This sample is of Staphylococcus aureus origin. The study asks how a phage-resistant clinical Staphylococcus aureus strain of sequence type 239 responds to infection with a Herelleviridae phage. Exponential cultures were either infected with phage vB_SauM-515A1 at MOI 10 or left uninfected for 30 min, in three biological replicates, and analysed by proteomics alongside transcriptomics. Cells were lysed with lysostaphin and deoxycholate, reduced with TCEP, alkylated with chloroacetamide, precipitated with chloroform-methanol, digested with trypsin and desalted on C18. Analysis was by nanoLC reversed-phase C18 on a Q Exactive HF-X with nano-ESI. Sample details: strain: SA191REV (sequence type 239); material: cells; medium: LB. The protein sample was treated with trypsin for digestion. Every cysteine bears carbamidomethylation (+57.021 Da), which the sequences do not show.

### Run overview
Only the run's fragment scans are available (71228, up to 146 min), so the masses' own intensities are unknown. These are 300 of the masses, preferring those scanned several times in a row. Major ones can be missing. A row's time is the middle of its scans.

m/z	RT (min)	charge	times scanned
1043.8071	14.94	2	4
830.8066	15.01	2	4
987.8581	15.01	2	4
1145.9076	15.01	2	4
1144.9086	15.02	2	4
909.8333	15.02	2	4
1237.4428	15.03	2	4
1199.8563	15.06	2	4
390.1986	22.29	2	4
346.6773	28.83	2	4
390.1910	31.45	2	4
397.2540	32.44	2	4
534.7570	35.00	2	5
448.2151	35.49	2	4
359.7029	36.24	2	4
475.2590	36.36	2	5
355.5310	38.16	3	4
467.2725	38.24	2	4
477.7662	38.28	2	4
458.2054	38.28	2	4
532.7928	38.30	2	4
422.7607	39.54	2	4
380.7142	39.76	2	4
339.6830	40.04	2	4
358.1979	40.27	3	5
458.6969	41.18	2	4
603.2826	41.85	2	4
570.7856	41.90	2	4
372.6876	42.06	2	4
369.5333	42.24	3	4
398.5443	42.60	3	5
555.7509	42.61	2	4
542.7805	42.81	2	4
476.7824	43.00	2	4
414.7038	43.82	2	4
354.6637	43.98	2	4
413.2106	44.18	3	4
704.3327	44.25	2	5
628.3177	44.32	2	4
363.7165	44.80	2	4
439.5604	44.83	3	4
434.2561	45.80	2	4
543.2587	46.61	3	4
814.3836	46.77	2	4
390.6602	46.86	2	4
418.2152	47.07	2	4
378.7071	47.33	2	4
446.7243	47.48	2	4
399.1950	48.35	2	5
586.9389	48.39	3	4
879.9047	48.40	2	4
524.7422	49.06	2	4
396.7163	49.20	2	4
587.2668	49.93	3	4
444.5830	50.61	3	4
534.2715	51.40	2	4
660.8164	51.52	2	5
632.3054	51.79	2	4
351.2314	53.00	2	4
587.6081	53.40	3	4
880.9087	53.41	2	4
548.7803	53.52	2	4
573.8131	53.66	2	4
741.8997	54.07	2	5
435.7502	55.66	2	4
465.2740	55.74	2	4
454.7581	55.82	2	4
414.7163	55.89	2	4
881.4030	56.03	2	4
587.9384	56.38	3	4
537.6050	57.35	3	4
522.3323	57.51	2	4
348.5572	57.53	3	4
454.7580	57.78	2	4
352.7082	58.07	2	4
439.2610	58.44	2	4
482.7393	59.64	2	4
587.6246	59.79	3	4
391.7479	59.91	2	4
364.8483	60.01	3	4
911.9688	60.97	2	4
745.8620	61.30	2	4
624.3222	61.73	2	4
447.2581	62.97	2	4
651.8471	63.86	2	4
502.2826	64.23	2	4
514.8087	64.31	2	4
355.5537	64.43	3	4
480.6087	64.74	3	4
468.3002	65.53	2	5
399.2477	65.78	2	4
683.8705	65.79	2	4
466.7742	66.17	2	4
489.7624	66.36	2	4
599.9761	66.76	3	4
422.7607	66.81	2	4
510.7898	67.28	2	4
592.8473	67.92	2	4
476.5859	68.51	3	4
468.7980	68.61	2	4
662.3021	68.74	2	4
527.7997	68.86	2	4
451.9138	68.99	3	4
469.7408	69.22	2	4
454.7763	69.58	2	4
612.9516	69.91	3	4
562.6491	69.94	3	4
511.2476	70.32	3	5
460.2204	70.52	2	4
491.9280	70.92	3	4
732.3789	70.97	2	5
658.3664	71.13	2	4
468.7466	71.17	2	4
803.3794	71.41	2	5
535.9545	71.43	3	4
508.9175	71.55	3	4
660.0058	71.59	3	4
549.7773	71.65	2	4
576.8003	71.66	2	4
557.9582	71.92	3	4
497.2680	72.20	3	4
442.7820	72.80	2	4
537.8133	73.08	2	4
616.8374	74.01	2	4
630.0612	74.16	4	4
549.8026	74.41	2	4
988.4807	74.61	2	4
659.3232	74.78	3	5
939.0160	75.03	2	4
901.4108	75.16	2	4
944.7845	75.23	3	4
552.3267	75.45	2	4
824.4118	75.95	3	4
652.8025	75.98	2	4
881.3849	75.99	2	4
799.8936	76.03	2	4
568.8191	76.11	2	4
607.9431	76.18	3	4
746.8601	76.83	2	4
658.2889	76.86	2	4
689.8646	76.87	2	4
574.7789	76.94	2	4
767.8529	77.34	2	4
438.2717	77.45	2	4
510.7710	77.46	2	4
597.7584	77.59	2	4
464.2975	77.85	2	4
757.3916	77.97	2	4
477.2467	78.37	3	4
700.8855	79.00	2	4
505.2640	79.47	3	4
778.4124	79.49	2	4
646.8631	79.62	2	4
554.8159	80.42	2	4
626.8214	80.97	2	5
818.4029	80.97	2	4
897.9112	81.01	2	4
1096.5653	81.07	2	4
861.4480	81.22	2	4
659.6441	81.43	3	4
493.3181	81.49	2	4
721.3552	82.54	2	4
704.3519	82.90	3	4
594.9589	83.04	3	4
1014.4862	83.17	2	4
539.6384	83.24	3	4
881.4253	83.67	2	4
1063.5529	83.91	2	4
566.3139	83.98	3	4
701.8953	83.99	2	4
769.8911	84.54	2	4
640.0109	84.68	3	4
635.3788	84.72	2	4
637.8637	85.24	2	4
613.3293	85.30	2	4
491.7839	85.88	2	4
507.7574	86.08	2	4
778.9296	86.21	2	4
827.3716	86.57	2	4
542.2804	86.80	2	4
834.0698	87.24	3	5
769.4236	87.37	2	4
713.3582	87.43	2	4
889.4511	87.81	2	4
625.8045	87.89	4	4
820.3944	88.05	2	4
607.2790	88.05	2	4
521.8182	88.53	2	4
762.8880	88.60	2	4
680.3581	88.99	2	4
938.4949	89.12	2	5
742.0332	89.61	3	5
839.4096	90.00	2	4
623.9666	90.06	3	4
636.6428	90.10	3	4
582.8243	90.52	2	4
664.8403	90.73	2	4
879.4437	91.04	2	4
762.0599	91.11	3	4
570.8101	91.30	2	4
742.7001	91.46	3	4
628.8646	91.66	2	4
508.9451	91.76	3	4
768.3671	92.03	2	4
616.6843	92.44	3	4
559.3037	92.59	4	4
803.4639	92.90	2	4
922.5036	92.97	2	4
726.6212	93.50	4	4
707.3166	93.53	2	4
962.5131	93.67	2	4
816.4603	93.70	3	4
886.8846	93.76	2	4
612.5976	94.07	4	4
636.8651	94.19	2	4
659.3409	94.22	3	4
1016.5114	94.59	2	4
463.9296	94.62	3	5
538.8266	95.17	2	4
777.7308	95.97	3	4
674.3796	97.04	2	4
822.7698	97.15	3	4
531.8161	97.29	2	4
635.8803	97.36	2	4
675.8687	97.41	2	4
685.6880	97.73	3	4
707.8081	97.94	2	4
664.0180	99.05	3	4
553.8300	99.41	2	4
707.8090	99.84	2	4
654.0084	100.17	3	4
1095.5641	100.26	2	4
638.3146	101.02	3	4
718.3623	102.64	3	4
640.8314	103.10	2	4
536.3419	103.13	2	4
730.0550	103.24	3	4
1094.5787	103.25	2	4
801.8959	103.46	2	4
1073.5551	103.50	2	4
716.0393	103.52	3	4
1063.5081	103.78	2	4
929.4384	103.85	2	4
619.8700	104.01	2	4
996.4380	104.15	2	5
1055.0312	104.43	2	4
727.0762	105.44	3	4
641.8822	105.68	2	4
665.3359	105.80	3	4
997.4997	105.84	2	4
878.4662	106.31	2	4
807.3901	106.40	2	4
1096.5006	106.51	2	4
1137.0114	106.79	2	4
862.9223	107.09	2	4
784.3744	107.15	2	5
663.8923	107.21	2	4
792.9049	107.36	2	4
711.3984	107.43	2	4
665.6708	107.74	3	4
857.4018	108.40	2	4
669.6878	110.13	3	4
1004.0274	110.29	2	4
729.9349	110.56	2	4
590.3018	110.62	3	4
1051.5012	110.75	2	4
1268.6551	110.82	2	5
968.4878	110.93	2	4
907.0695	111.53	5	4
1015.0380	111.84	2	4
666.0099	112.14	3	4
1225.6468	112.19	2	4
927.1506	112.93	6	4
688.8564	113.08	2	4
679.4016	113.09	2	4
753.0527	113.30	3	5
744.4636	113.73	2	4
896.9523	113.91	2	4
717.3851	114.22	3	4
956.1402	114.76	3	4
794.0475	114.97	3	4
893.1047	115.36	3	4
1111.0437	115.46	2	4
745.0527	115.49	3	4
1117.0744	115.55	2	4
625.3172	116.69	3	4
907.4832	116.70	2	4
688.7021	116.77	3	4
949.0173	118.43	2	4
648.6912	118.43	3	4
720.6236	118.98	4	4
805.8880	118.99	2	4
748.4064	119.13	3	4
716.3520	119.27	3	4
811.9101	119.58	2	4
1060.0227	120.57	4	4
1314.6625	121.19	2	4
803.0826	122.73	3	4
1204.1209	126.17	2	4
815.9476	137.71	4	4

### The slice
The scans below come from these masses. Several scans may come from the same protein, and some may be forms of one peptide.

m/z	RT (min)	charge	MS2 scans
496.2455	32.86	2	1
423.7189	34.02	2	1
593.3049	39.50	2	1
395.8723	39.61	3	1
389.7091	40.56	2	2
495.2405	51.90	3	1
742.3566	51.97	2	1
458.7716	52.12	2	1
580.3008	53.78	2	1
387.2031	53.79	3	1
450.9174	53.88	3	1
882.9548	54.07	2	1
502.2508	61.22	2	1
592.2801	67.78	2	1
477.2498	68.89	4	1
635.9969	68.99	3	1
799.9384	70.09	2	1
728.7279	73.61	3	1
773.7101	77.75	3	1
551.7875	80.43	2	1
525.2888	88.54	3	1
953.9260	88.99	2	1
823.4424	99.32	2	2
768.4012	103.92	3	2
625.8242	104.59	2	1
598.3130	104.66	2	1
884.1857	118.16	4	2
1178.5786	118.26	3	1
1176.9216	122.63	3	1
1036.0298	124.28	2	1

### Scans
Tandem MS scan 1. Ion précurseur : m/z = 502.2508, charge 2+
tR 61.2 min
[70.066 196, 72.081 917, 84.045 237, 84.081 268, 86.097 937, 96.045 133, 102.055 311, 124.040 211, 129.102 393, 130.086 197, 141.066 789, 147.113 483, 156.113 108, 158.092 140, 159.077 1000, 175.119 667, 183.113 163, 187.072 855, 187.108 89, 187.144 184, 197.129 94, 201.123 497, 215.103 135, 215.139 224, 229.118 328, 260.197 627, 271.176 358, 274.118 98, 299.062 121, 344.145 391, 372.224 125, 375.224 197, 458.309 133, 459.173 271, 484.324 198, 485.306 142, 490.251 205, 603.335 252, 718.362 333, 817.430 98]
Identified fragments:
y1+ +K: 147.113
y2+ +L: 260.197
y3+ +D: 375.224
y4+ +D: 490.251
y5+ +I: 603.335
y6+ +D: 718.362
y7+ +V: 817.430
b2+ +GE: 187.072
y1-H2O+: 129.102
y1-NH3+: 130.086
a2+: 159.077
int(VD-CO): 187.108
int(EV-CO): 201.123
int(VD): 215.103
int(EV): 229.118
int(EVD): 344.145
int(DIDD): 459.173
V immonium: 72.081
E-H2O immonium: 84.045
K-NH3 immonium: 84.081
L/I immonium: 86.097
E immonium: 102.055
Match: GEVDIDDLK (prob. 99%)
Source protein: Probable glycine dehydrogenase (decarboxylating) subunit 2 (gcvPB, P64219)

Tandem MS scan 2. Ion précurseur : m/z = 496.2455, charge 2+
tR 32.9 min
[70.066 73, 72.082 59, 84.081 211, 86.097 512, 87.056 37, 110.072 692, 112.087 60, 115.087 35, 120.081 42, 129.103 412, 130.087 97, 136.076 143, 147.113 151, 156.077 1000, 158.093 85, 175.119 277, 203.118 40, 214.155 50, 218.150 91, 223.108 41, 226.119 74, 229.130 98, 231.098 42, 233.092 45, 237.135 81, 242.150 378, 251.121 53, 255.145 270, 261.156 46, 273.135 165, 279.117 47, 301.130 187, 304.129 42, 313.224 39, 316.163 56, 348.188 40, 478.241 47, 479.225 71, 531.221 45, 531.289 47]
Identified fragments:
y1+ +K: 147.113
y2+ +N: 261.156
y3+ +S: 348.188
b2+ +HY: 301.130
b4+ +TE: 531.221
y1-H2O+: 129.103
y1-NH3+: 130.087
a2+: 273.135
K-NH3 immonium: 84.081
L/I immonium: 86.097
N immonium: 87.056
H immonium: 110.072
Y immonium: 136.076
Match: HYTELSNK (prob. 99%)
Source protein: Probable glycine dehydrogenase (decarboxylating) subunit 2 (gcvPB, P64219)

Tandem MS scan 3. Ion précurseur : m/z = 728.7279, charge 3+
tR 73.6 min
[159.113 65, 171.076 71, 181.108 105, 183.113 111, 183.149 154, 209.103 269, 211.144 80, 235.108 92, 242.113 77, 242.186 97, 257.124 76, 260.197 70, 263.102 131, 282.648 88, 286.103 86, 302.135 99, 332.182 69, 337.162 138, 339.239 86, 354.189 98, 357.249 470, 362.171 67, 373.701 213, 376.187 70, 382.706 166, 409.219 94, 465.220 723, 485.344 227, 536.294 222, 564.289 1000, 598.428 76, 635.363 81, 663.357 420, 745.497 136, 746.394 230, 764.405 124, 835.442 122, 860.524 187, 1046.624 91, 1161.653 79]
Identified fragments:
y2+ +IK: 260.197
y3+ +P: 357.249
y4+ +K: 485.344
y5+ +L: 598.428
y6+ +F: 745.497
y7+ +D: 860.524
y9+ +SV: 1046.624
y10+ +D: 1161.653
b2+ +HA: 209.103
b4+ +GA: 337.162
b5+ +Q: 465.220
b6+ +V: 564.289
b6++: 282.648
b7+ +V: 663.357
b7++: 332.182
b8+ +T: 764.405
b8++: 382.706
b9+ +A: 835.442
y2-H2O+: 242.186
y3-H2O+: 339.239
b8-H2O+: 746.394
b8-H2O++: 373.701
b9-H2O++: 409.219
a2+: 181.108
a6+: 536.294
a7+: 635.363
int(PI-CO): 183.149
int(PI): 211.144
int(DF-CO): 235.108
int(GAQ): 257.124
int(DF): 263.102
int(DSV): 302.135
int(VDF): 362.171
int(DFL): 376.187
Match: HAGAQVVTASTDSVDFLKPIK (prob. 99%)
Source protein: Acyl-CoA thioesterase (EIG94_09320, A0AB74E7U8)

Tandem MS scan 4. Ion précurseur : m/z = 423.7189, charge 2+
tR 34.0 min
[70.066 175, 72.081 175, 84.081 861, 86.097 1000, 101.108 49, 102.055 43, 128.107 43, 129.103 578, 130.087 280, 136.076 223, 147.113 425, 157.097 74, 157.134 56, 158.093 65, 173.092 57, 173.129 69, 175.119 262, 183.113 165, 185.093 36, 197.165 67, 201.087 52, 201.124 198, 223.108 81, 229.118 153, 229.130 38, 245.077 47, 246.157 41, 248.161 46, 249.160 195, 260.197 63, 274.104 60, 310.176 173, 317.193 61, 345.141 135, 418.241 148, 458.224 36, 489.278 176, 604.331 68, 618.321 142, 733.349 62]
Identified fragments:
y1+ +R: 175.119
y2+ +A: 246.157
y3+ +A: 317.193
y4+ +T: 418.241
y5+ +A: 489.278
y6+ +E: 618.321
y7+ +D: 733.349
b2+ +LD: 229.118
y1-NH3+: 158.093
y2-NH3+: 229.130
a2+: 201.124
L/I immonium: 86.097
E immonium: 102.055
Match: LDEATAAR (prob. 99%)
Source protein: Probable glycine dehydrogenase (decarboxylating) subunit 2 (gcvPB, P64219)

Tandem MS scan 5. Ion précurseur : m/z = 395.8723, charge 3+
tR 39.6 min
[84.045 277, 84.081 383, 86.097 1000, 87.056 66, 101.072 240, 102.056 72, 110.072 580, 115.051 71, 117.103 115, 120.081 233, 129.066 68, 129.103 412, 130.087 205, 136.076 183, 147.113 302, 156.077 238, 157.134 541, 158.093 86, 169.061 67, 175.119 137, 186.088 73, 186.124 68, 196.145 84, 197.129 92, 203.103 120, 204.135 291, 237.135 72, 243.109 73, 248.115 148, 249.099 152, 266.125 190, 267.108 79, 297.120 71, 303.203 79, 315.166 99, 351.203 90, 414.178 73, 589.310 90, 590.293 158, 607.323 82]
Identified fragments:
y1+ +K: 147.113
y2+ +G: 204.135
y3+ +V: 303.203
y1-H2O+: 129.103
y1-NH3+: 130.087
y2-H2O+: 186.124
int(QGG): 243.109
int(FEH): 414.178
E-H2O immonium: 84.045
K-NH3 immonium: 84.081
Q immonium: 101.072
E immonium: 102.056
H immonium: 110.072
F immonium: 120.081
Match: VQGGQFEHVGK (prob. 90%)
Source protein: Nucleotide excision repair protein, with UvrB/UvrC motif (NCTC8317_00495, A0AB74Q2L0)

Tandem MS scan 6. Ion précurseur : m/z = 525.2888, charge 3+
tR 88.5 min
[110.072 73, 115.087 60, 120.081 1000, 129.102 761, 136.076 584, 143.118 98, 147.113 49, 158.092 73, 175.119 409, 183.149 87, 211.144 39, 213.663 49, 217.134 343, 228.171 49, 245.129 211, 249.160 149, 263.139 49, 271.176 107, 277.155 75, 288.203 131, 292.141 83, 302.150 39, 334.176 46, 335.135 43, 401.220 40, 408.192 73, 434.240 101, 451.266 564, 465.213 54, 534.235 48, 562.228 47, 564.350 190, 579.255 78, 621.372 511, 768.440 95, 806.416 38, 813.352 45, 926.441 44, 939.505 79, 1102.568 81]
Identified fragments:
y1+ +R: 175.119
y2+ +L: 288.203
y3+ +Y: 451.266
y4+ +I: 564.350
y5+ +G: 621.372
y6+ +F: 768.440
y8+ +GN: 939.505
y9+ +Y: 1102.568
b2+ +VK: 228.171
b7+: 806.416
y1-NH3+: 158.092
y2-NH3+: 271.176
y3-NH3+: 434.240
b2-NH3+: 211.144
int(PF-CO): 217.134
int(PF): 245.129
int(IY-CO): 249.160
int(IY): 277.155
int(GIY): 334.176
int(YGN): 335.135
int(PFY): 408.192
int(PFYG): 465.213
int(PFYGN): 579.255
F immonium: 120.081
Y immonium: 136.076
Match: VKPFYGNFGIYLR (prob. 98%)
Source protein: Probable glycine dehydrogenase (decarboxylating) subunit 2 (gcvPB, P64219)

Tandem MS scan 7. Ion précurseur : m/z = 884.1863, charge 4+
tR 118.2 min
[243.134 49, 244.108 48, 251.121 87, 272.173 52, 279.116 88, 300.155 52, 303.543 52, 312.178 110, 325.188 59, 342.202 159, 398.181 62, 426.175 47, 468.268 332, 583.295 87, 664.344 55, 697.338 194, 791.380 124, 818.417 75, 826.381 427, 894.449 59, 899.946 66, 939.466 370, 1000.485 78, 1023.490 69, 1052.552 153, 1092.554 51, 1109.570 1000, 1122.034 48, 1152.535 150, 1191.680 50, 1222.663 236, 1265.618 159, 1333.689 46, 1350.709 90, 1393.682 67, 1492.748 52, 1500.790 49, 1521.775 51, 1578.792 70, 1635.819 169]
Identified fragments:
y7+: 791.380
b3+ +LLD: 342.202
b13+: 1500.790
Match: LLDFGVHPPTIYFPLNVEEGMMIEPTETESK (prob. 60%)
Source protein: Probable glycine dehydrogenase (decarboxylating) subunit 2 (gcvPB, P64219), if the peptide is right

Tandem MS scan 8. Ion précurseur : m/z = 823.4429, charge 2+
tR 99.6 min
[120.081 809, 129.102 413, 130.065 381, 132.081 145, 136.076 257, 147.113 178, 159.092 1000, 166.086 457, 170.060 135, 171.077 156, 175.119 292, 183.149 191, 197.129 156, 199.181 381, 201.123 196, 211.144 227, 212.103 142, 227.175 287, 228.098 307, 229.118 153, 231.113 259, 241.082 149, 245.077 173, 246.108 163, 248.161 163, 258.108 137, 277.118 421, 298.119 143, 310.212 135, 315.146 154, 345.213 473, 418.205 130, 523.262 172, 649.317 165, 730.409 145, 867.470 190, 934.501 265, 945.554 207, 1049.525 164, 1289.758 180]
Identified fragments:
y1+ +R: 175.119
y8+: 934.501
y9+ +D: 1049.525
b2+ +LI: 227.175
a2+: 199.181
F immonium: 120.081
Match: LIEIQDFEEAAIVR (prob. 90%)
Source protein: Nucleotide excision repair protein, with UvrB/UvrC motif (NCTC8317_00495, A0AB74Q2L0)

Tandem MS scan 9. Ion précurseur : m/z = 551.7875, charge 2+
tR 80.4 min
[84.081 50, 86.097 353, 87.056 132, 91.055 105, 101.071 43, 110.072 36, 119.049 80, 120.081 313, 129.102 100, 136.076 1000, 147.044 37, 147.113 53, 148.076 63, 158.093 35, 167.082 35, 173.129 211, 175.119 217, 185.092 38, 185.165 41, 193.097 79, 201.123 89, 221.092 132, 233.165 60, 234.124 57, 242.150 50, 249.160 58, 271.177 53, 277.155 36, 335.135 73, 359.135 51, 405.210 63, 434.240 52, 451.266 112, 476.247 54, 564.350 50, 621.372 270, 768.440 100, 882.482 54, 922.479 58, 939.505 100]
Relative to scan 6, this peptide measures about 471.28 Da lighter. Recurring here: that scan's y1+, y3+, y4+, y5+, y6+ and y8+. Moved by the same mass: scan 6's b7+ to 335.135 (b3+ here).
Identified fragments:
y1+ +R: 175.119
y3+ +YL: 451.266
y4+ +I: 564.350
y5+ +G: 621.372
y6+ +F: 768.440
y7+ +N: 882.482
y8+ +G: 939.505
b2+ +YG: 221.092
b3+ +N: 335.135
y1-NH3+: 158.093
y2-NH3+: 271.177
y3-NH3+: 434.240
y8-NH3+: 922.479
a2+: 193.097
int(IY-CO): 249.160
int(IY): 277.155
L/I immonium: 86.097
N immonium: 87.056
F immonium: 120.081
Y immonium: 136.076
Match: YGNFGIYLR (prob. 99%)
Source protein: Probable glycine dehydrogenase (decarboxylating) subunit 2 (gcvPB, P64219)

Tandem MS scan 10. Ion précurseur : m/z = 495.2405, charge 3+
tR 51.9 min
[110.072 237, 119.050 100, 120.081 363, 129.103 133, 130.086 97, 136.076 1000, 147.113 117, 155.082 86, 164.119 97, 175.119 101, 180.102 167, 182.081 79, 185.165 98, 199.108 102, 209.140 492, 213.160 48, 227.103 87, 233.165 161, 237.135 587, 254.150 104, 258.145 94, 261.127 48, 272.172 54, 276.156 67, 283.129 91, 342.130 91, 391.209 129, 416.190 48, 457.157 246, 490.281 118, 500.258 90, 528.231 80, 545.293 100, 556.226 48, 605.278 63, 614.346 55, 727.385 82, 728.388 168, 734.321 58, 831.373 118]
Identified fragments:
y1+ +K: 147.113
y2+ +E: 276.156
y5+ +DDV: 605.278
y6+ +E: 734.321
y7+ +P: 831.373
y7++: 416.190
b2+ +HV: 237.135
b4+ +PG: 391.209
b5+ +V: 490.281
y1-H2O+: 129.103
y1-NH3+: 130.086
y2-H2O+: 258.145
a2+: 209.140
int(PG): 155.082
int(PE-CO): 199.108
int(PE): 227.103
int(VPG): 254.150
int(PED): 342.130
int(PEDD): 457.157
int(PEDDV): 556.226
H immonium: 110.072
Y immonium: 136.076
Match: HVPGVYPEDDVEK (prob. 99%)
Source protein: Acyl-CoA thioesterase (EIG94_09320, A0AB74E7U8)

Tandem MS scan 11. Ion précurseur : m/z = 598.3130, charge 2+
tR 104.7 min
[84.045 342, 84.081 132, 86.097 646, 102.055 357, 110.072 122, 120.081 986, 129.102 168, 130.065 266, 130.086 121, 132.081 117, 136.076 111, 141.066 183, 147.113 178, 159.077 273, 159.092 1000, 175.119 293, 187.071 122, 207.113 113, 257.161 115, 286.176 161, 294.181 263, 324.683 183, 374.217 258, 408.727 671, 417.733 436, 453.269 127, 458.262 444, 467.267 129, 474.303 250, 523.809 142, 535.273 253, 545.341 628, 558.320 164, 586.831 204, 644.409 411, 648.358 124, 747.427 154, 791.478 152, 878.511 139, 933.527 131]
Identified fragments:
y1+ +K: 147.113
y2+ +F: 294.181
b2+ +GE: 187.071
y1-H2O+: 129.102
y1-NH3+: 130.086
a2+: 159.077
int(TAL): 286.176
E-H2O immonium: 84.045
K-NH3 immonium: 84.081
L/I immonium: 86.097
E immonium: 102.055
F immonium: 120.081
W immonium: 159.092
Match: GEWTALMIFK (prob. 35%)
Source protein: Probable glycine dehydrogenase (decarboxylating) subunit 2 (gcvPB, P64219), if the peptide is right

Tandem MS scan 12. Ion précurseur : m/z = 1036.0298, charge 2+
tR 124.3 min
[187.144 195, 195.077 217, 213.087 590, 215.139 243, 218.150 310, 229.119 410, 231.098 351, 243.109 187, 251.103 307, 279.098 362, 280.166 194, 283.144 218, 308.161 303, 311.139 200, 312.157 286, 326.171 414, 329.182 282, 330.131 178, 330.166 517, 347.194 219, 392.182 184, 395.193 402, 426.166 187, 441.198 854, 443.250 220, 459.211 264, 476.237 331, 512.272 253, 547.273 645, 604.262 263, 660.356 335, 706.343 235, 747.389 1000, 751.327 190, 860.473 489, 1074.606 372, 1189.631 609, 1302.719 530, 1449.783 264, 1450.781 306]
Identified fragments:
y2+ +AK: 218.150
y3+ +E: 347.194
y4+ +E: 476.237
y5+ +A: 547.273
y6+ +I: 660.356
y7+ +S: 747.389
y8+ +I: 860.473
y10+ +TL: 1074.606
y11+ +D: 1189.631
y12+ +I: 1302.719
y13+ +F: 1449.783
b2+ +ET: 231.098
b4+ +LD: 459.211
y3-H2O+: 329.182
y3-NH3+: 330.166
b2-H2O+: 213.087
b3-H2O+: 326.171
b4-H2O+: 441.198
b5-H2O+: 604.262
b6-H2O+: 751.327
int(TL-CO): 187.144
int(TL): 215.139
int(LD): 229.119
int(DY-CO): 251.103
int(DY): 279.098
int(YF-CO): 283.144
int(YF): 311.139
int(AEE): 330.131
int(LDY): 392.182
int(DYF): 426.166
int(IDTL): 443.250
y13+ isotope: 1450.781
Match: ETLDYFIDTLISIAEEAK (prob. 99%)
Source protein: Probable glycine dehydrogenase (decarboxylating) subunit 2 (gcvPB, P64219)

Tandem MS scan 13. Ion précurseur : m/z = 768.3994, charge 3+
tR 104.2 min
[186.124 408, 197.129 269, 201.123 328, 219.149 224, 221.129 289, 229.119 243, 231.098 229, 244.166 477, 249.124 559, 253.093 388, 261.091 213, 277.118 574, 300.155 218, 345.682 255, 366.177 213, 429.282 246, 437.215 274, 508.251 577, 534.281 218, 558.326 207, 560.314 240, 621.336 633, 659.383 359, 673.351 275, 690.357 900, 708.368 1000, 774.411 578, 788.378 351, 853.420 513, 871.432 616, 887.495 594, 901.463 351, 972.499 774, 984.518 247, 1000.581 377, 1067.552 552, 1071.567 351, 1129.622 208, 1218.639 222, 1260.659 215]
Identified fragments:
y2+ +PK: 244.166
y4+ +GK: 429.282
y5+ +E: 558.326
y6+ +D: 673.351
y7+ +D: 788.378
y8+ +L: 901.463
y9+ +A: 972.499
y10+ +V: 1071.567
y11+ +F: 1218.639
b2+ +HD: 253.093
b3+ +L: 366.177
b4+ +A: 437.215
b5+ +A: 508.251
b6+ +L: 621.336
b7+ +S: 708.368
b8+ +Y: 871.432
b9+ +L: 984.518
b7-H2O+: 690.357
b7-H2O++: 345.682
b8-H2O+: 853.420
b10-H2O+: 1067.552
b10-H2O++: 534.281
int(GK): 186.124
int(LS): 201.123
int(TF-CO): 221.129
int(DL): 229.119
int(TF): 249.124
int(DLA): 300.155
Match: HDLAALSYLTFVALDDEGKPK (prob. 99%)
Source protein: Acyl-CoA thioesterase (EIG94_09320, A0AB74E7U8)
Likely interfering peptide: FEMELIDVSQLGR (2+, m/z 768.89): b2+ 277.118, y5+ 560.314, y6+ 659.383, y7+ 774.411, y8+ 887.495, y9+ 1000.581, y10+ 1129.622, y11+ 1260.659

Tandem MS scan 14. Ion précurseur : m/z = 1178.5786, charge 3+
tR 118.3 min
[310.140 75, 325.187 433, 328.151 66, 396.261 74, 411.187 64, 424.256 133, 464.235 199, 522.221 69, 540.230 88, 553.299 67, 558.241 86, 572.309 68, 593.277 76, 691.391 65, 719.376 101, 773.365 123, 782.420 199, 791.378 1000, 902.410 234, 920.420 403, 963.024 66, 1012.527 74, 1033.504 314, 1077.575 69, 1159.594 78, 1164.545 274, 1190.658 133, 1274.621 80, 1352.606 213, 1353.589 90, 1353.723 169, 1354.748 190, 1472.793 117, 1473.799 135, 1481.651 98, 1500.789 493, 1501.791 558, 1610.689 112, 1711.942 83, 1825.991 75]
Identified fragments:
y4+: 464.235
y5+ +E: 593.277
y7+ +PT: 791.378
y8+ +E: 920.420
y9+ +I: 1033.504
y10+ +M: 1164.545
y12+ +GM: 1352.606
y13+ +E: 1481.651
y14+ +E: 1610.689
b7+: 782.420
b10+ +PPT: 1077.575
b11+ +I: 1190.658
b12+ +Y: 1353.723
b13+ +F: 1500.789
y7-H2O+: 773.365
y8-H2O+: 902.410
a13+: 1472.793
int(EPT-H2O): 310.140
int(PLN): 325.187
int(EPT): 328.151
int(PLNV): 424.256
int(PLNVE): 553.299
int(PTETE): 558.241
int(PPTIY): 572.309
int(PPTIYF): 719.376
a13+ isotope: 1473.799
b13+ isotope: 1501.791
Match: LLDFGVHPPTIYFPLNVEEGMMIEPTETESK (prob. 90%)
Source protein: Probable glycine dehydrogenase (decarboxylating) subunit 2 (gcvPB, P64219)

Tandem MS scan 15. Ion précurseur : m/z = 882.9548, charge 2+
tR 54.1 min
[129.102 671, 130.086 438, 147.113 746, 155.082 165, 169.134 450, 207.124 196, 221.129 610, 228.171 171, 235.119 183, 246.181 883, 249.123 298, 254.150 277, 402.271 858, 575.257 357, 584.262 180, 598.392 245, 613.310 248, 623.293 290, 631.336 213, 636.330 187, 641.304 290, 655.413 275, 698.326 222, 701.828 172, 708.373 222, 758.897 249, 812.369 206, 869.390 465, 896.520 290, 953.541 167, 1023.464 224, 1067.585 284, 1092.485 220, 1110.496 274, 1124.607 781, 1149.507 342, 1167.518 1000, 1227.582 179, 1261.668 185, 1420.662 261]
Identified fragments:
y1+ +K: 147.113
y2+ +V: 246.181
y4+ +GV: 402.271
y6+ +PV: 598.392
y7+ +G: 655.413
y10+ +PGS: 896.520
y11+ +G: 953.541
y13+ +GG: 1067.585
y14+ +G: 1124.607
y15+ +H: 1261.668
y15++: 631.336
y17++ +GP: 708.373
y18++ +T: 758.897
b2+ +TF: 249.123
b6+: 641.304
b7+ +G: 698.326
b9+ +GG: 812.369
b10+ +G: 869.390
b12+ +PG: 1023.464
b13+ +S: 1110.496
b14+ +G: 1167.518
b14++: 584.262
b17+ +PVG: 1420.662
y1-H2O+: 129.102
y1-NH3+: 130.086
y2-H2O+: 228.171
b6-H2O+: 623.293
b13-H2O+: 1092.485
b14-H2O+: 1149.507
b14-H2O++: 575.257
b17-H2O++: 701.828
a2+: 221.129
a6+: 613.310
int(GP): 155.082
int(PH-CO): 207.124
int(PH): 235.119
int(GPV): 254.150
Match: TFTGPHGGGGPGSGPVGVVK (prob. 99%)
Source protein: Probable glycine dehydrogenase (decarboxylating) subunit 2 (gcvPB, P64219)

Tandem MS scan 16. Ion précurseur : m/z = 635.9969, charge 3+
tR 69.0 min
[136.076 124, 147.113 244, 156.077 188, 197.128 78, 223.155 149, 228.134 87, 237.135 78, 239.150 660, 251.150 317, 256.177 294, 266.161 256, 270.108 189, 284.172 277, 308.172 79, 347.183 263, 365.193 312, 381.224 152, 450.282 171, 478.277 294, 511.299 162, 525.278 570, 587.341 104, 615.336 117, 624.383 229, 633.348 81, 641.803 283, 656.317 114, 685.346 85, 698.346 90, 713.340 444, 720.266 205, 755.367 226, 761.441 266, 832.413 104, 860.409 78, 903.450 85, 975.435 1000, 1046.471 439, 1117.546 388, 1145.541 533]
Identified fragments:
y1+ +K: 147.113
y2+ +H: 284.172
y4+ +NL: 511.299
y5+ +L: 624.383
y6+ +H: 761.441
y6++: 381.224
b2+ +VR: 256.177
b5+ +PGD: 525.278
b6+ +M: 656.317
b7+ +G: 713.340
b8+ +F: 860.409
b9+ +D: 975.435
b10+ +A: 1046.471
b11+ +V: 1145.541
b12++ +H: 641.803
b13++ +L: 698.346
b14++ +N: 755.367
y2-H2O+: 266.161
b2-NH3+: 239.150
a7+: 685.346
a8+: 832.413
a11+: 1117.546
int(HL-CO): 223.155
int(LN): 228.134
int(VH): 237.135
int(HL): 251.150
int(PGD): 270.108
int(AVH): 308.172
int(HLN): 365.193
int(HLNL): 478.277
Match: VRPGDMGFDAVHLNLHK (prob. 99%)
Source protein: Probable glycine dehydrogenase (decarboxylating) subunit 2 (gcvPB, P64219)

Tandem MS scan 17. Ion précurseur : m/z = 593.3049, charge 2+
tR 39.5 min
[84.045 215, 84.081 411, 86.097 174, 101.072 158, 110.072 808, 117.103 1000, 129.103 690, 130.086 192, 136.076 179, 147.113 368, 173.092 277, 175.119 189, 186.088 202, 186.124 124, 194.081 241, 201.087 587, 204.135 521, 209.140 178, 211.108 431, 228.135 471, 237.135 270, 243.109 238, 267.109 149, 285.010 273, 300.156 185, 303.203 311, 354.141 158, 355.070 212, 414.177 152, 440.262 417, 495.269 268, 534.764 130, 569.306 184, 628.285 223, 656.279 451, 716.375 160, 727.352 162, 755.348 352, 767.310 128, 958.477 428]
The same neutral mass as scan 5, at another charge and at about the same time. Shared peaks include scan 5's y1+, y2+ and y3+.
Identified fragments:
y1+ +K: 147.113
y2+ +G: 204.135
y3+ +V: 303.203
y4+ +H: 440.262
y5+ +E: 569.306
y6+ +F: 716.375
y9+ +GGQ: 958.477
b2+ +VQ: 228.135
y1-H2O+: 129.103
y1-NH3+: 130.086
y2-H2O+: 186.124
y10-H2O++: 534.764
b2-NH3+: 211.108
int(QGG): 243.109
int(FEH): 414.177
E-H2O immonium: 84.045
K-NH3 immonium: 84.081
Q immonium: 101.072
H immonium: 110.072
Match: VQGGQFEHVGK (prob. 99%)
Source protein: Nucleotide excision repair protein, with UvrB/UvrC motif (NCTC8317_00495, A0AB74Q2L0)

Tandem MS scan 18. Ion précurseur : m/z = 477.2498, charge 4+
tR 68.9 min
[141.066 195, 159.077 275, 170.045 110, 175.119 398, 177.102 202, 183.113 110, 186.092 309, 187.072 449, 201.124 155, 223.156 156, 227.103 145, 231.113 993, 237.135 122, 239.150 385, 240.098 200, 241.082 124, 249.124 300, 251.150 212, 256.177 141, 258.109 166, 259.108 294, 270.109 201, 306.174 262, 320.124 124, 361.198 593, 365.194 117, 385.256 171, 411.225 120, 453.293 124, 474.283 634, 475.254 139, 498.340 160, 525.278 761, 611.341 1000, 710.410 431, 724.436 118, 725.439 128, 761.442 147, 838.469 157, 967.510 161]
Same neutral mass as scan 16, in a different charge state and at about the same time. Recurring here: that scan's b2+, b5+ and y6+.
Identified fragments:
y6+: 761.442
b2+ +VR: 256.177
b5+ +PGD: 525.278
b2-NH3+: 239.150
Match: VRPGDMGFDAVHLNLHK (prob. 60%)
Source protein: Probable glycine dehydrogenase (decarboxylating) subunit 2 (gcvPB, P64219), if the peptide is right
Likely interfering peptide: EFGEEQVHIWR (3+, m/z 477.23): y1+ 175.119, y2+ 361.198, y3+ 474.283, y4+ 611.341, y5+ 710.410, y6+ 838.469, y7+ 967.510

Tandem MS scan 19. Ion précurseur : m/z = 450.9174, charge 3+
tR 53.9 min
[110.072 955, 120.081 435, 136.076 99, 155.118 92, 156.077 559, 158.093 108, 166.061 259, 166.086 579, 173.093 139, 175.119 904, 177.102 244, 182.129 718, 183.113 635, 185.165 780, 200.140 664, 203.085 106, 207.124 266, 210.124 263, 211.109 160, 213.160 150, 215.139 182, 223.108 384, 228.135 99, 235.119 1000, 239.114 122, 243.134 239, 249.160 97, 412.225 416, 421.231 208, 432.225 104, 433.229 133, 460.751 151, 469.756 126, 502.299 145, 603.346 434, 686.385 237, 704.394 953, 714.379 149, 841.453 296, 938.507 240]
Identified fragments:
y1+ +R: 175.119
y4+ +VID: 502.299
y5+ +T: 603.346
y6+ +T: 704.394
y7+ +H: 841.453
y7++: 421.231
y8+ +P: 938.507
y8++: 469.756
b2+ +VL: 213.160
y1-NH3+: 158.093
y6-H2O+: 686.385
y7-H2O++: 412.225
y8-H2O++: 460.751
a2+: 185.165
int(PH-CO): 207.124
int(LE-CO): 215.139
int(PH): 235.119
int(HT): 239.114
int(LE): 243.134
H immonium: 110.072
Match: VLEAPHTTVIDR (prob. 99%)
Source protein: Probable glycine dehydrogenase (decarboxylating) subunit 2 (gcvPB, P64219)

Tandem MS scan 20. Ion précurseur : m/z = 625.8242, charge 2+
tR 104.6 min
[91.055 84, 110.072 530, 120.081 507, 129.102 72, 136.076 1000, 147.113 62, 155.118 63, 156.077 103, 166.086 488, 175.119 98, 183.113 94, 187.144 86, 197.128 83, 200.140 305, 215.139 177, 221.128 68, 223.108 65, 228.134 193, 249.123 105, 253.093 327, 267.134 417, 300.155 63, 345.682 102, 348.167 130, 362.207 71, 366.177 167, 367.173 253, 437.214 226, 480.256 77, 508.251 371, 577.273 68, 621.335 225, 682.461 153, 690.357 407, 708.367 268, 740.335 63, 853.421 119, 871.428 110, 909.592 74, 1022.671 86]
Relative to scan 13, the neutral mass is about 1052.54 Da lighter. Shared peaks include that scan's b2+, b3+, b4+, b5+, b6+, b7+ and b8+.
Identified fragments:
y1+ +F: 166.086
y2+ +T: 267.134
b2+ +HD: 253.093
b3+ +L: 366.177
b4+ +A: 437.214
b5+ +A: 508.251
b6+ +L: 621.335
b7+ +S: 708.367
b8+ +Y: 871.428
y2-H2O+: 249.123
y3-H2O+: 362.207
b3-H2O+: 348.167
b7-H2O+: 690.357
b7-H2O++: 345.682
b8-H2O+: 853.421
a5+: 480.256
int(LT-CO): 187.144
int(LT-H2O): 197.128
int(LT): 215.139
int(DLA): 300.155
H immonium: 110.072
F immonium: 120.081
Y immonium: 136.076
Match: HDLAALSYLTF (prob. 99%)
Source protein: Acyl-CoA thioesterase (EIG94_09320, A0AB74E7U8)

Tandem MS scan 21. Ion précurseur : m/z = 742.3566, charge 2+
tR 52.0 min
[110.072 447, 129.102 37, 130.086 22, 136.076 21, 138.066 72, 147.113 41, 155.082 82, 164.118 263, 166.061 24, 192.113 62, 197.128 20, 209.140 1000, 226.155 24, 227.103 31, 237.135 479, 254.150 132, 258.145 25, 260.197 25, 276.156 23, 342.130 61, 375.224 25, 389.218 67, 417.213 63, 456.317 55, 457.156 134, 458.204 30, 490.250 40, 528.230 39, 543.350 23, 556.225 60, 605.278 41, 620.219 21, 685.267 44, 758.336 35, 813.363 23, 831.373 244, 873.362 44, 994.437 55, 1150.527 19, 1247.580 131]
The same neutral mass as scan 10, in a different charge state and at about the same time. The peaks in common include scan 10's b2+, y1+, y2+, y5+ and y7+.
Identified fragments:
y1+ +K: 147.113
y2+ +E: 276.156
y3+ +V: 375.224
y4+ +D: 490.250
y5+ +D: 605.278
y7+ +PE: 831.373
y8+ +Y: 994.437
y10+ +GV: 1150.527
y11+ +P: 1247.580
b2+ +HV: 237.135
y1-H2O+: 129.102
y1-NH3+: 130.086
y2-H2O+: 258.145
y7-H2O+: 813.363
a2+: 209.140
int(PG): 155.082
int(VP): 197.128
int(PE): 227.103
int(VPG): 254.150
int(PED): 342.130
int(PGVY): 417.213
int(PEDD): 457.156
int(PEDDV): 556.225
int(PEDDVE): 685.267
H immonium: 110.072
Y immonium: 136.076
Match: HVPGVYPEDDVEK (prob. 99%)
Source protein: Acyl-CoA thioesterase (EIG94_09320, A0AB74E7U8)

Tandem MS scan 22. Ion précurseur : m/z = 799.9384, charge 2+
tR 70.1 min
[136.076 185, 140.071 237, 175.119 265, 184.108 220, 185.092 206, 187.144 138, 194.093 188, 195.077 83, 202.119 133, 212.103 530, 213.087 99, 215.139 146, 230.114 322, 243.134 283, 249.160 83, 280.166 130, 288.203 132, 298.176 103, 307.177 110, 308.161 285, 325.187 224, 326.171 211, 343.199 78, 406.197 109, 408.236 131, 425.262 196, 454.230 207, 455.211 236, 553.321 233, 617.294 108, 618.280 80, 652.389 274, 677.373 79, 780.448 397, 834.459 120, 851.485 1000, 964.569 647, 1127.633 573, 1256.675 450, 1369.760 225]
Identified fragments:
y1+ +R: 175.119
y2+ +I: 288.203
y3+ +H: 425.262
y4+ +Q: 553.321
y5+ +V: 652.389
y6+ +Q: 780.448
y7+ +A: 851.485
y8+ +L: 964.569
y9+ +Y: 1127.633
y10+ +E: 1256.675
y11+ +I: 1369.760
b2+ +QT: 230.114
b3+ +I: 343.199
y3-NH3+: 408.236
y7-NH3+: 834.459
b2-H2O+: 212.103
b2-NH3+: 213.087
b3-H2O+: 325.187
b3-NH3+: 326.171
b4-H2O+: 454.230
b4-NH3+: 455.211
b5-H2O+: 617.294
b5-NH3+: 618.280
a2+: 202.119
int(TI-CO): 187.144
int(TI): 215.139
int(IE): 243.134
int(IEY): 406.197
Y immonium: 136.076
Match: QTIEYLAQVQHIR (prob. 99%)
Source protein: Acyl-CoA thioesterase (EIG94_09320, A0AB74E7U8)

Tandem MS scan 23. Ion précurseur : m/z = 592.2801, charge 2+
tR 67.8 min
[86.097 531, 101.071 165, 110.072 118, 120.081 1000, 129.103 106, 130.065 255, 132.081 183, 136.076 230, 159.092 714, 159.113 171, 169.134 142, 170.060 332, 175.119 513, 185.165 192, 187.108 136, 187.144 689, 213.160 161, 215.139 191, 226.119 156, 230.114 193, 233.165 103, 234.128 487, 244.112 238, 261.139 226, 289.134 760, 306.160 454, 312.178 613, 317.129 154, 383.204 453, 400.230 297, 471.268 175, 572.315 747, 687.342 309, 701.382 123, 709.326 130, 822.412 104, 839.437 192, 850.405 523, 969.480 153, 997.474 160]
Identified fragments:
y1+ +R: 175.119
y3+ +PQ: 400.230
y4+ +A: 471.268
y5+ +T: 572.315
y6+ +D: 687.342
y7+ +Y: 850.405
y8+ +F: 997.474
y3-NH3+: 383.204
a2+: 306.160
int(PQ): 226.119
Q immonium: 101.071
F immonium: 120.081
Y immonium: 136.076
W immonium: 159.092
Match: WFYDTAPQR (prob. 99%)
Source protein: Acyl-CoA thioesterase (EIG94_09320, A0AB74E7U8)

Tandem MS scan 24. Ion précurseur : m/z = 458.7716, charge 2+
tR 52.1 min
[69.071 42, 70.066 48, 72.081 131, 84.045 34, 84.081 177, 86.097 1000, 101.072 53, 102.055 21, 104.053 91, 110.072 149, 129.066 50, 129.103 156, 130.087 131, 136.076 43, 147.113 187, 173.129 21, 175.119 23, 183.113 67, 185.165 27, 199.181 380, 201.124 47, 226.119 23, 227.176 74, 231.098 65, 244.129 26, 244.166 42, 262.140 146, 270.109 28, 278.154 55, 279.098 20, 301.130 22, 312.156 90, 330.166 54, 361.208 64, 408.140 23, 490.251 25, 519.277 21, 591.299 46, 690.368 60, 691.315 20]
Identified fragments:
y1+ +K: 147.113
y2+ +D: 262.140
y3+ +V: 361.208
b2+ +TV: 201.124
y1-H2O+: 129.103
y1-NH3+: 130.087
y2-H2O+: 244.129
b2-H2O+: 183.113
a2+: 173.129
V immonium: 72.081
E-H2O immonium: 84.045
K-NH3 immonium: 84.081
L/I immonium: 86.097
E immonium: 102.055
Match: TVIELVDK (prob. 60%)
Source protein: 4-hydroxy-tetrahydrodipicolinate synthase (dapA, A0A380E162), if the peptide is right

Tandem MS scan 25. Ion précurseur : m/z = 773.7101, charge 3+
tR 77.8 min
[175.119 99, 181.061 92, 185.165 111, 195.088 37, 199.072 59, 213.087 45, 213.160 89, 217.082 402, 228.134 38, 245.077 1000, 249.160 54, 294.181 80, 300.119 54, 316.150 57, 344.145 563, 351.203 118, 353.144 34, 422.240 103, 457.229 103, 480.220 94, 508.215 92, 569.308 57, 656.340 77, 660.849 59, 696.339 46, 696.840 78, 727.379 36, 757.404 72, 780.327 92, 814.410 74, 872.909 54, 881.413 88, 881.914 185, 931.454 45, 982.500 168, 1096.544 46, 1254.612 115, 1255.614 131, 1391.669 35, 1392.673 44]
Identified fragments:
y2+ +FK: 294.181
y3+ +G: 351.203
y4+ +A: 422.240
y5+ +F: 569.308
y6+ +S: 656.340
y7+ +A: 727.379
y8+ +S: 814.410
y10+ +PA: 982.500
y11+ +N: 1096.544
y13+ +GT: 1254.612
y14+ +H: 1391.669
y14++: 696.339
y18++: 881.413
b2+ +DE: 245.077
b3+ +V: 344.145
b4+ +I: 457.229
a2+: 217.082
a3+: 316.150
int(VI-CO): 185.165
int(HG): 195.088
int(PD): 213.087
int(VI): 213.160
int(PDS): 300.119
int(PDSAH): 508.215
y14++ isotope: 696.840
y18++ isotope: 881.914
y13+ isotope: 1255.614
y14+ isotope: 1392.673
Match: DEVIVPDSAHGTNPASASFAGFK as its M+2 isotope (prob. 99%)
Source protein: Probable glycine dehydrogenase (decarboxylating) subunit 2 (gcvPB, P64219)

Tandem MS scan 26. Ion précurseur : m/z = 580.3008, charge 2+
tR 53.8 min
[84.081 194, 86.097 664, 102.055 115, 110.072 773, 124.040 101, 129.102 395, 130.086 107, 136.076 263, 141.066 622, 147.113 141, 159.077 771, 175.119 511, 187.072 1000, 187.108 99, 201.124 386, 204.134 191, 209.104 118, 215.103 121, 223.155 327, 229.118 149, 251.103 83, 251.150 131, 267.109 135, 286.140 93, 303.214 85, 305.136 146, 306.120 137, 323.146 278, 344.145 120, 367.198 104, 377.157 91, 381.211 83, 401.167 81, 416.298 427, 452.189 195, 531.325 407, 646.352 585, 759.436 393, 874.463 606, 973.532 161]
Compared with scan 1, the neutral mass is about 156.10 Da heavier. The peaks in common include scan 1's b2+. Moved by the same mass: that scan's y1+ to 303.214 (y2+ here), y2+ to 416.298 (y3+ here), y3+ to 531.325 (y4+ here), y4+ to 646.352 (y5+ here), y5+ to 759.436 (y6+ here).
Identified fragments:
y1+ +R: 175.119
y2+ +K: 303.214
y3+ +L: 416.298
y4+ +D: 531.325
y5+ +D: 646.352
y6+ +I: 759.436
y7+ +D: 874.463
y8+ +V: 973.532
b2+ +GE: 187.072
b3+ +V: 286.140
b4+ +D: 401.167
a2+: 159.077
int(VD-CO): 187.108
int(EV-CO): 201.124
int(VD): 215.103
int(EV): 229.118
int(EVD): 344.145
K-NH3 immonium: 84.081
L/I immonium: 86.097
E immonium: 102.055
Match: GEVDIDDLKR (prob. 99%)
Source protein: Probable glycine dehydrogenase (decarboxylating) subunit 2 (gcvPB, P64219)

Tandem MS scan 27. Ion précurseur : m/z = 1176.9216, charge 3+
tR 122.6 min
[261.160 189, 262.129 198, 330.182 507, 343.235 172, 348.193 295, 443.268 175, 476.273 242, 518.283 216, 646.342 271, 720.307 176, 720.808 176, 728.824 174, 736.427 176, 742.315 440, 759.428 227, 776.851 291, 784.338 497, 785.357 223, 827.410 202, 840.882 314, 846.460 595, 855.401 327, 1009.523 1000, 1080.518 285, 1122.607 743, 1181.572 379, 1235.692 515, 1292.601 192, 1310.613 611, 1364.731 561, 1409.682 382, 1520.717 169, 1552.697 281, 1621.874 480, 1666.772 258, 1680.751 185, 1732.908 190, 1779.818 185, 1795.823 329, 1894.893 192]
Identified fragments:
y4+: 518.283
y5+ +Q: 646.342
y6+ +L: 759.428
y7+ +S: 846.460
y8+ +Y: 1009.523
y9+ +I: 1122.607
y10+ +I: 1235.692
y11+ +E: 1364.731
y14+ +GSL: 1621.874
b8+: 855.401
b14+: 1552.697
b14++: 776.851
b15+ +Q: 1680.751
b15++: 840.882
b16+ +V: 1779.818
y15-NH3+: 1732.908
a8+: 827.410
Match: IPGFSESHPLQDEDQVQGSLEIIYSLQEELK (prob. 90%)
Source protein: Probable glycine dehydrogenase (decarboxylating) subunit 2 (gcvPB, P64219)

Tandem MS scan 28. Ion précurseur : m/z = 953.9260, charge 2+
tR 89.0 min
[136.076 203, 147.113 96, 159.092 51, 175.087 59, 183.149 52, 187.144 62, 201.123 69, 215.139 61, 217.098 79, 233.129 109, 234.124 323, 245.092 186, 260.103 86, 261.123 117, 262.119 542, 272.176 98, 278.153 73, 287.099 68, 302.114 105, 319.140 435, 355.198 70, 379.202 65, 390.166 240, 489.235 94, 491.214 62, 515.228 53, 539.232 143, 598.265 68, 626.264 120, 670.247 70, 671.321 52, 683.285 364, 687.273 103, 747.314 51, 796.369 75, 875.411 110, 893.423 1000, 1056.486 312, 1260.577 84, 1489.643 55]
Identified fragments:
y1+ +K: 147.113
y2+ +M: 278.153
y3+ +T: 379.202
y4+ +C: 539.232
y5+ +S: 626.264
y6+ +G: 683.285
y7+ +L: 796.369
y8+ +P: 893.423
y9+ +Y: 1056.486
y11+ +GF: 1260.577
y13+ +DN: 1489.643
b2+ +NF: 262.119
b3+ +G: 319.140
y2-NH3+: 261.123
y8-H2O+: 875.411
b2-NH3+: 245.092
b3-NH3+: 302.114
b5-H2O+: 515.228
b7-NH3+: 687.273
a2+: 234.124
int(DNG): 287.099
int(PLGS): 355.198
Y immonium: 136.076
Match: NFGVDNGFYPLGSCTMK (prob. 99%)
Source protein: Probable glycine dehydrogenase (decarboxylating) subunit 2 (gcvPB, P64219)

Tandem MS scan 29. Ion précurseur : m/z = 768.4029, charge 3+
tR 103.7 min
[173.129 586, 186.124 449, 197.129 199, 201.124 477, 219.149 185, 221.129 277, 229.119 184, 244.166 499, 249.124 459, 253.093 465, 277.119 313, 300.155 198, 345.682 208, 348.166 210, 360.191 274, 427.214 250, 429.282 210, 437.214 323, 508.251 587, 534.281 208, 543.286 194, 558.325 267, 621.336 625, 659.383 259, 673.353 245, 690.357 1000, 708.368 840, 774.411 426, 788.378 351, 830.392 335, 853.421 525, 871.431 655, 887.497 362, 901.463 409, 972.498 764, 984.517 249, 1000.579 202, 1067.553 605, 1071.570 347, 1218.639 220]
The same precursor as scan 13 and at about the same time. The peaks in common include scan 13's y4+, y5+, y6+, y7+, y8+, y9+, y10+ and y11+.
Identified fragments:
y2+ +PK: 244.166
y4+ +GK: 429.282
y5+ +E: 558.325
y6+ +D: 673.353
y7+ +D: 788.378
y8+ +L: 901.463
y9+ +A: 972.498
y10+ +V: 1071.570
y11+ +F: 1218.639
b2+ +HD: 253.093
b4+ +LA: 437.214
b5+ +A: 508.251
b6+ +L: 621.336
b7+ +S: 708.368
b8+ +Y: 871.431
b9+ +L: 984.517
b10++ +T: 543.286
b3-H2O+: 348.166
b7-H2O+: 690.357
b7-H2O++: 345.682
b8-H2O+: 853.421
b8-H2O++: 427.214
b10-H2O+: 1067.553
b10-H2O++: 534.281
int(LS-CO): 173.129
int(GK): 186.124
int(LS): 201.124
int(TF-CO): 221.129
int(DL): 229.119
int(TF): 249.124
int(DLA): 300.155
Match: HDLAALSYLTFVALDDEGKPK (prob. 99%)
Source protein: Acyl-CoA thioesterase (EIG94_09320, A0AB74E7U8)
Likely interfering peptide: FEMELIDVSQLGR (2+, m/z 768.89): b2+ 277.119, y6+ 659.383, y7+ 774.411, y8+ 887.497, y9+ 1000.579

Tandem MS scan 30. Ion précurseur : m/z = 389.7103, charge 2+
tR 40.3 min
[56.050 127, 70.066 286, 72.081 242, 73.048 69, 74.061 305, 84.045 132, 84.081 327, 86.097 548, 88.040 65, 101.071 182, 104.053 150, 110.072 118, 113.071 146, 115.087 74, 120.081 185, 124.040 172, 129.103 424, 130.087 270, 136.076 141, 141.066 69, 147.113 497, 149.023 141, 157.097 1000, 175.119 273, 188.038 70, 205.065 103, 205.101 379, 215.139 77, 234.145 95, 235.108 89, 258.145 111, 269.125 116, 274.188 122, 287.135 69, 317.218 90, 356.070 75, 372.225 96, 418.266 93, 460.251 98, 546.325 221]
Identified fragments:
y1+ +K: 147.113
y3+ +GL: 317.218
y4+ +T: 418.266
y6+ +GA: 546.325
y1-H2O+: 129.103
y1-NH3+: 130.087
a1+: 74.061
a2+: 205.101
int(GATG): 287.135
K-NH3 immonium: 84.081
L/I immonium: 86.097
M immonium: 104.053
Match: TMGATGLK (prob. 98%)
Source protein: Probable glycine dehydrogenase (decarboxylating) subunit 2 (gcvPB, P64219)

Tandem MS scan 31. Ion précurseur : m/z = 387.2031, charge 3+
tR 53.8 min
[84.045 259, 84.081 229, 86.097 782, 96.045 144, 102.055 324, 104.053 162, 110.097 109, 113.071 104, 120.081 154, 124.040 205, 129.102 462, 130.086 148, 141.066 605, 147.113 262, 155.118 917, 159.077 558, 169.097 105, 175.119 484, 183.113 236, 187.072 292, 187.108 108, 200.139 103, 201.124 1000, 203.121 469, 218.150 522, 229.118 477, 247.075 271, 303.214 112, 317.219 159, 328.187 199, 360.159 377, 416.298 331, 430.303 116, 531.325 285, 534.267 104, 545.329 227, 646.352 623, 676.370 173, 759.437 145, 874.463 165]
Same neutral mass as scan 26, at another charge and at about the same time. Recurring here: scan 26's b2+, y1+, y2+, y3+, y4+, y5+, y6+ and y7+.
Identified fragments:
y1+ +R: 175.119
y2+ +K: 303.214
y3+ +L: 416.298
y4+ +D: 531.325
y5+ +D: 646.352
y6+ +I: 759.437
y7+ +D: 874.463
b2+ +GE: 187.072
y3-NH3++: 200.139
a2+: 159.077
int(VDI): 328.187
E-H2O immonium: 84.045
K-NH3 immonium: 84.081
L/I immonium: 86.097
E immonium: 102.055
Match: GEVDIDDLKR (prob. 99%)
Source protein: Probable glycine dehydrogenase (decarboxylating) subunit 2 (gcvPB, P64219)

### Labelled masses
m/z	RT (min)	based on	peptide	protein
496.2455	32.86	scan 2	HYTELSNK	gcvPB
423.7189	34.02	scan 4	LDEATAAR	gcvPB
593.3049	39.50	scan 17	VQGGQFEHVGK	Nucleotide excision repair protein, with UvrB/UvrC motif (A0AB74Q2L0)
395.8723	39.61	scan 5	VQGGQFEHVGK	Nucleotide excision repair protein, with UvrB/UvrC motif (A0AB74Q2L0)
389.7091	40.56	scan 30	TMGATGLK	gcvPB
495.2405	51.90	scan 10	HVPGVYPEDDVEK	Acyl-CoA thioesterase (A0AB74E7U8)
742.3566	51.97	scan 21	HVPGVYPEDDVEK	Acyl-CoA thioesterase (A0AB74E7U8)
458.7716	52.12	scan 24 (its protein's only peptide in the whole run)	TVIELVDK (uncertain)	dapA, if the peptide is right (rests on one peptide)
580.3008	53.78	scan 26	GEVDIDDLKR	gcvPB
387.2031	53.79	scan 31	GEVDIDDLKR	gcvPB
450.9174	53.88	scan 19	VLEAPHTTVIDR	gcvPB
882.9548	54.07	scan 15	TFTGPHGGGGPGSGPVGVVK	gcvPB
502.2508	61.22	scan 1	GEVDIDDLK	gcvPB
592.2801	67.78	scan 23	WFYDTAPQR	Acyl-CoA thioesterase (A0AB74E7U8)
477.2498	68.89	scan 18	VRPGDMGFDAVHLNLHK (uncertain)	gcvPB, if the peptide is right
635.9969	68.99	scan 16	VRPGDMGFDAVHLNLHK	gcvPB
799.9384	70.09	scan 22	QTIEYLAQVQHIR	Acyl-CoA thioesterase (A0AB74E7U8)
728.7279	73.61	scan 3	HAGAQVVTASTDSVDFLKPIK	Acyl-CoA thioesterase (A0AB74E7U8)
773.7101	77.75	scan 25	DEVIVPDSAHGTNPASASFAGFK as its M+2 isotope	gcvPB
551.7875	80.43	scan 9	YGNFGIYLR	gcvPB
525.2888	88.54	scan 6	VKPFYGNFGIYLR	gcvPB
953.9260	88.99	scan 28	NFGVDNGFYPLGSCTMK	gcvPB
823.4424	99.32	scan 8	LIEIQDFEEAAIVR	Nucleotide excision repair protein, with UvrB/UvrC motif (A0AB74Q2L0)
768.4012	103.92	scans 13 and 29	HDLAALSYLTFVALDDEGKPK	Acyl-CoA thioesterase (A0AB74E7U8)
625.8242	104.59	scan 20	HDLAALSYLTF	Acyl-CoA thioesterase (A0AB74E7U8)
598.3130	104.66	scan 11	GEWTALMIFK (only a guess)	gcvPB, if the peptide is right
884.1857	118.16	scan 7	LLDFGVHPPTIYFPLNVEEGMMIEPTETESK (uncertain)	gcvPB, if the peptide is right
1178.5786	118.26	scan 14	LLDFGVHPPTIYFPLNVEEGMMIEPTETESK	gcvPB
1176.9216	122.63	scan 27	IPGFSESHPLQDEDQVQGSLEIIYSLQEELK	gcvPB
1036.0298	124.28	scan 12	ETLDYFIDTLISIAEEAK	gcvPB

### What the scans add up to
- Scans 1, 2, 4, 6, 9, 12, 14, 15, 16, 19, 25, 26, 27, 28, 30 and 31: 15 peptides of Probable glycine dehydrogenase (decarboxylating) subunit 2 (gcvPB, P64219). These scans cover residues 59-83, 95-125, 164-186, 196-205, 257-293, 324-336, 343-350, 404-452 and 458-477 of its 490 residues. Scans 7, 11 and 18 may belong here too.
- Scans 3, 10, 13, 20, 21, 22, 23 and 29: 6 peptides of Acyl-CoA thioesterase (EIG94_09320, A0AB74E7U8). These scans cover residues 53-73, 108-150 and 163-175 of its 176 residues.
- Scans 5, 8 and 17: 2 peptides of Nucleotide excision repair protein, with UvrB/UvrC motif (NCTC8317_00495, A0AB74Q2L0). These scans cover residues 123-133 and 158-171 of its 188 residues.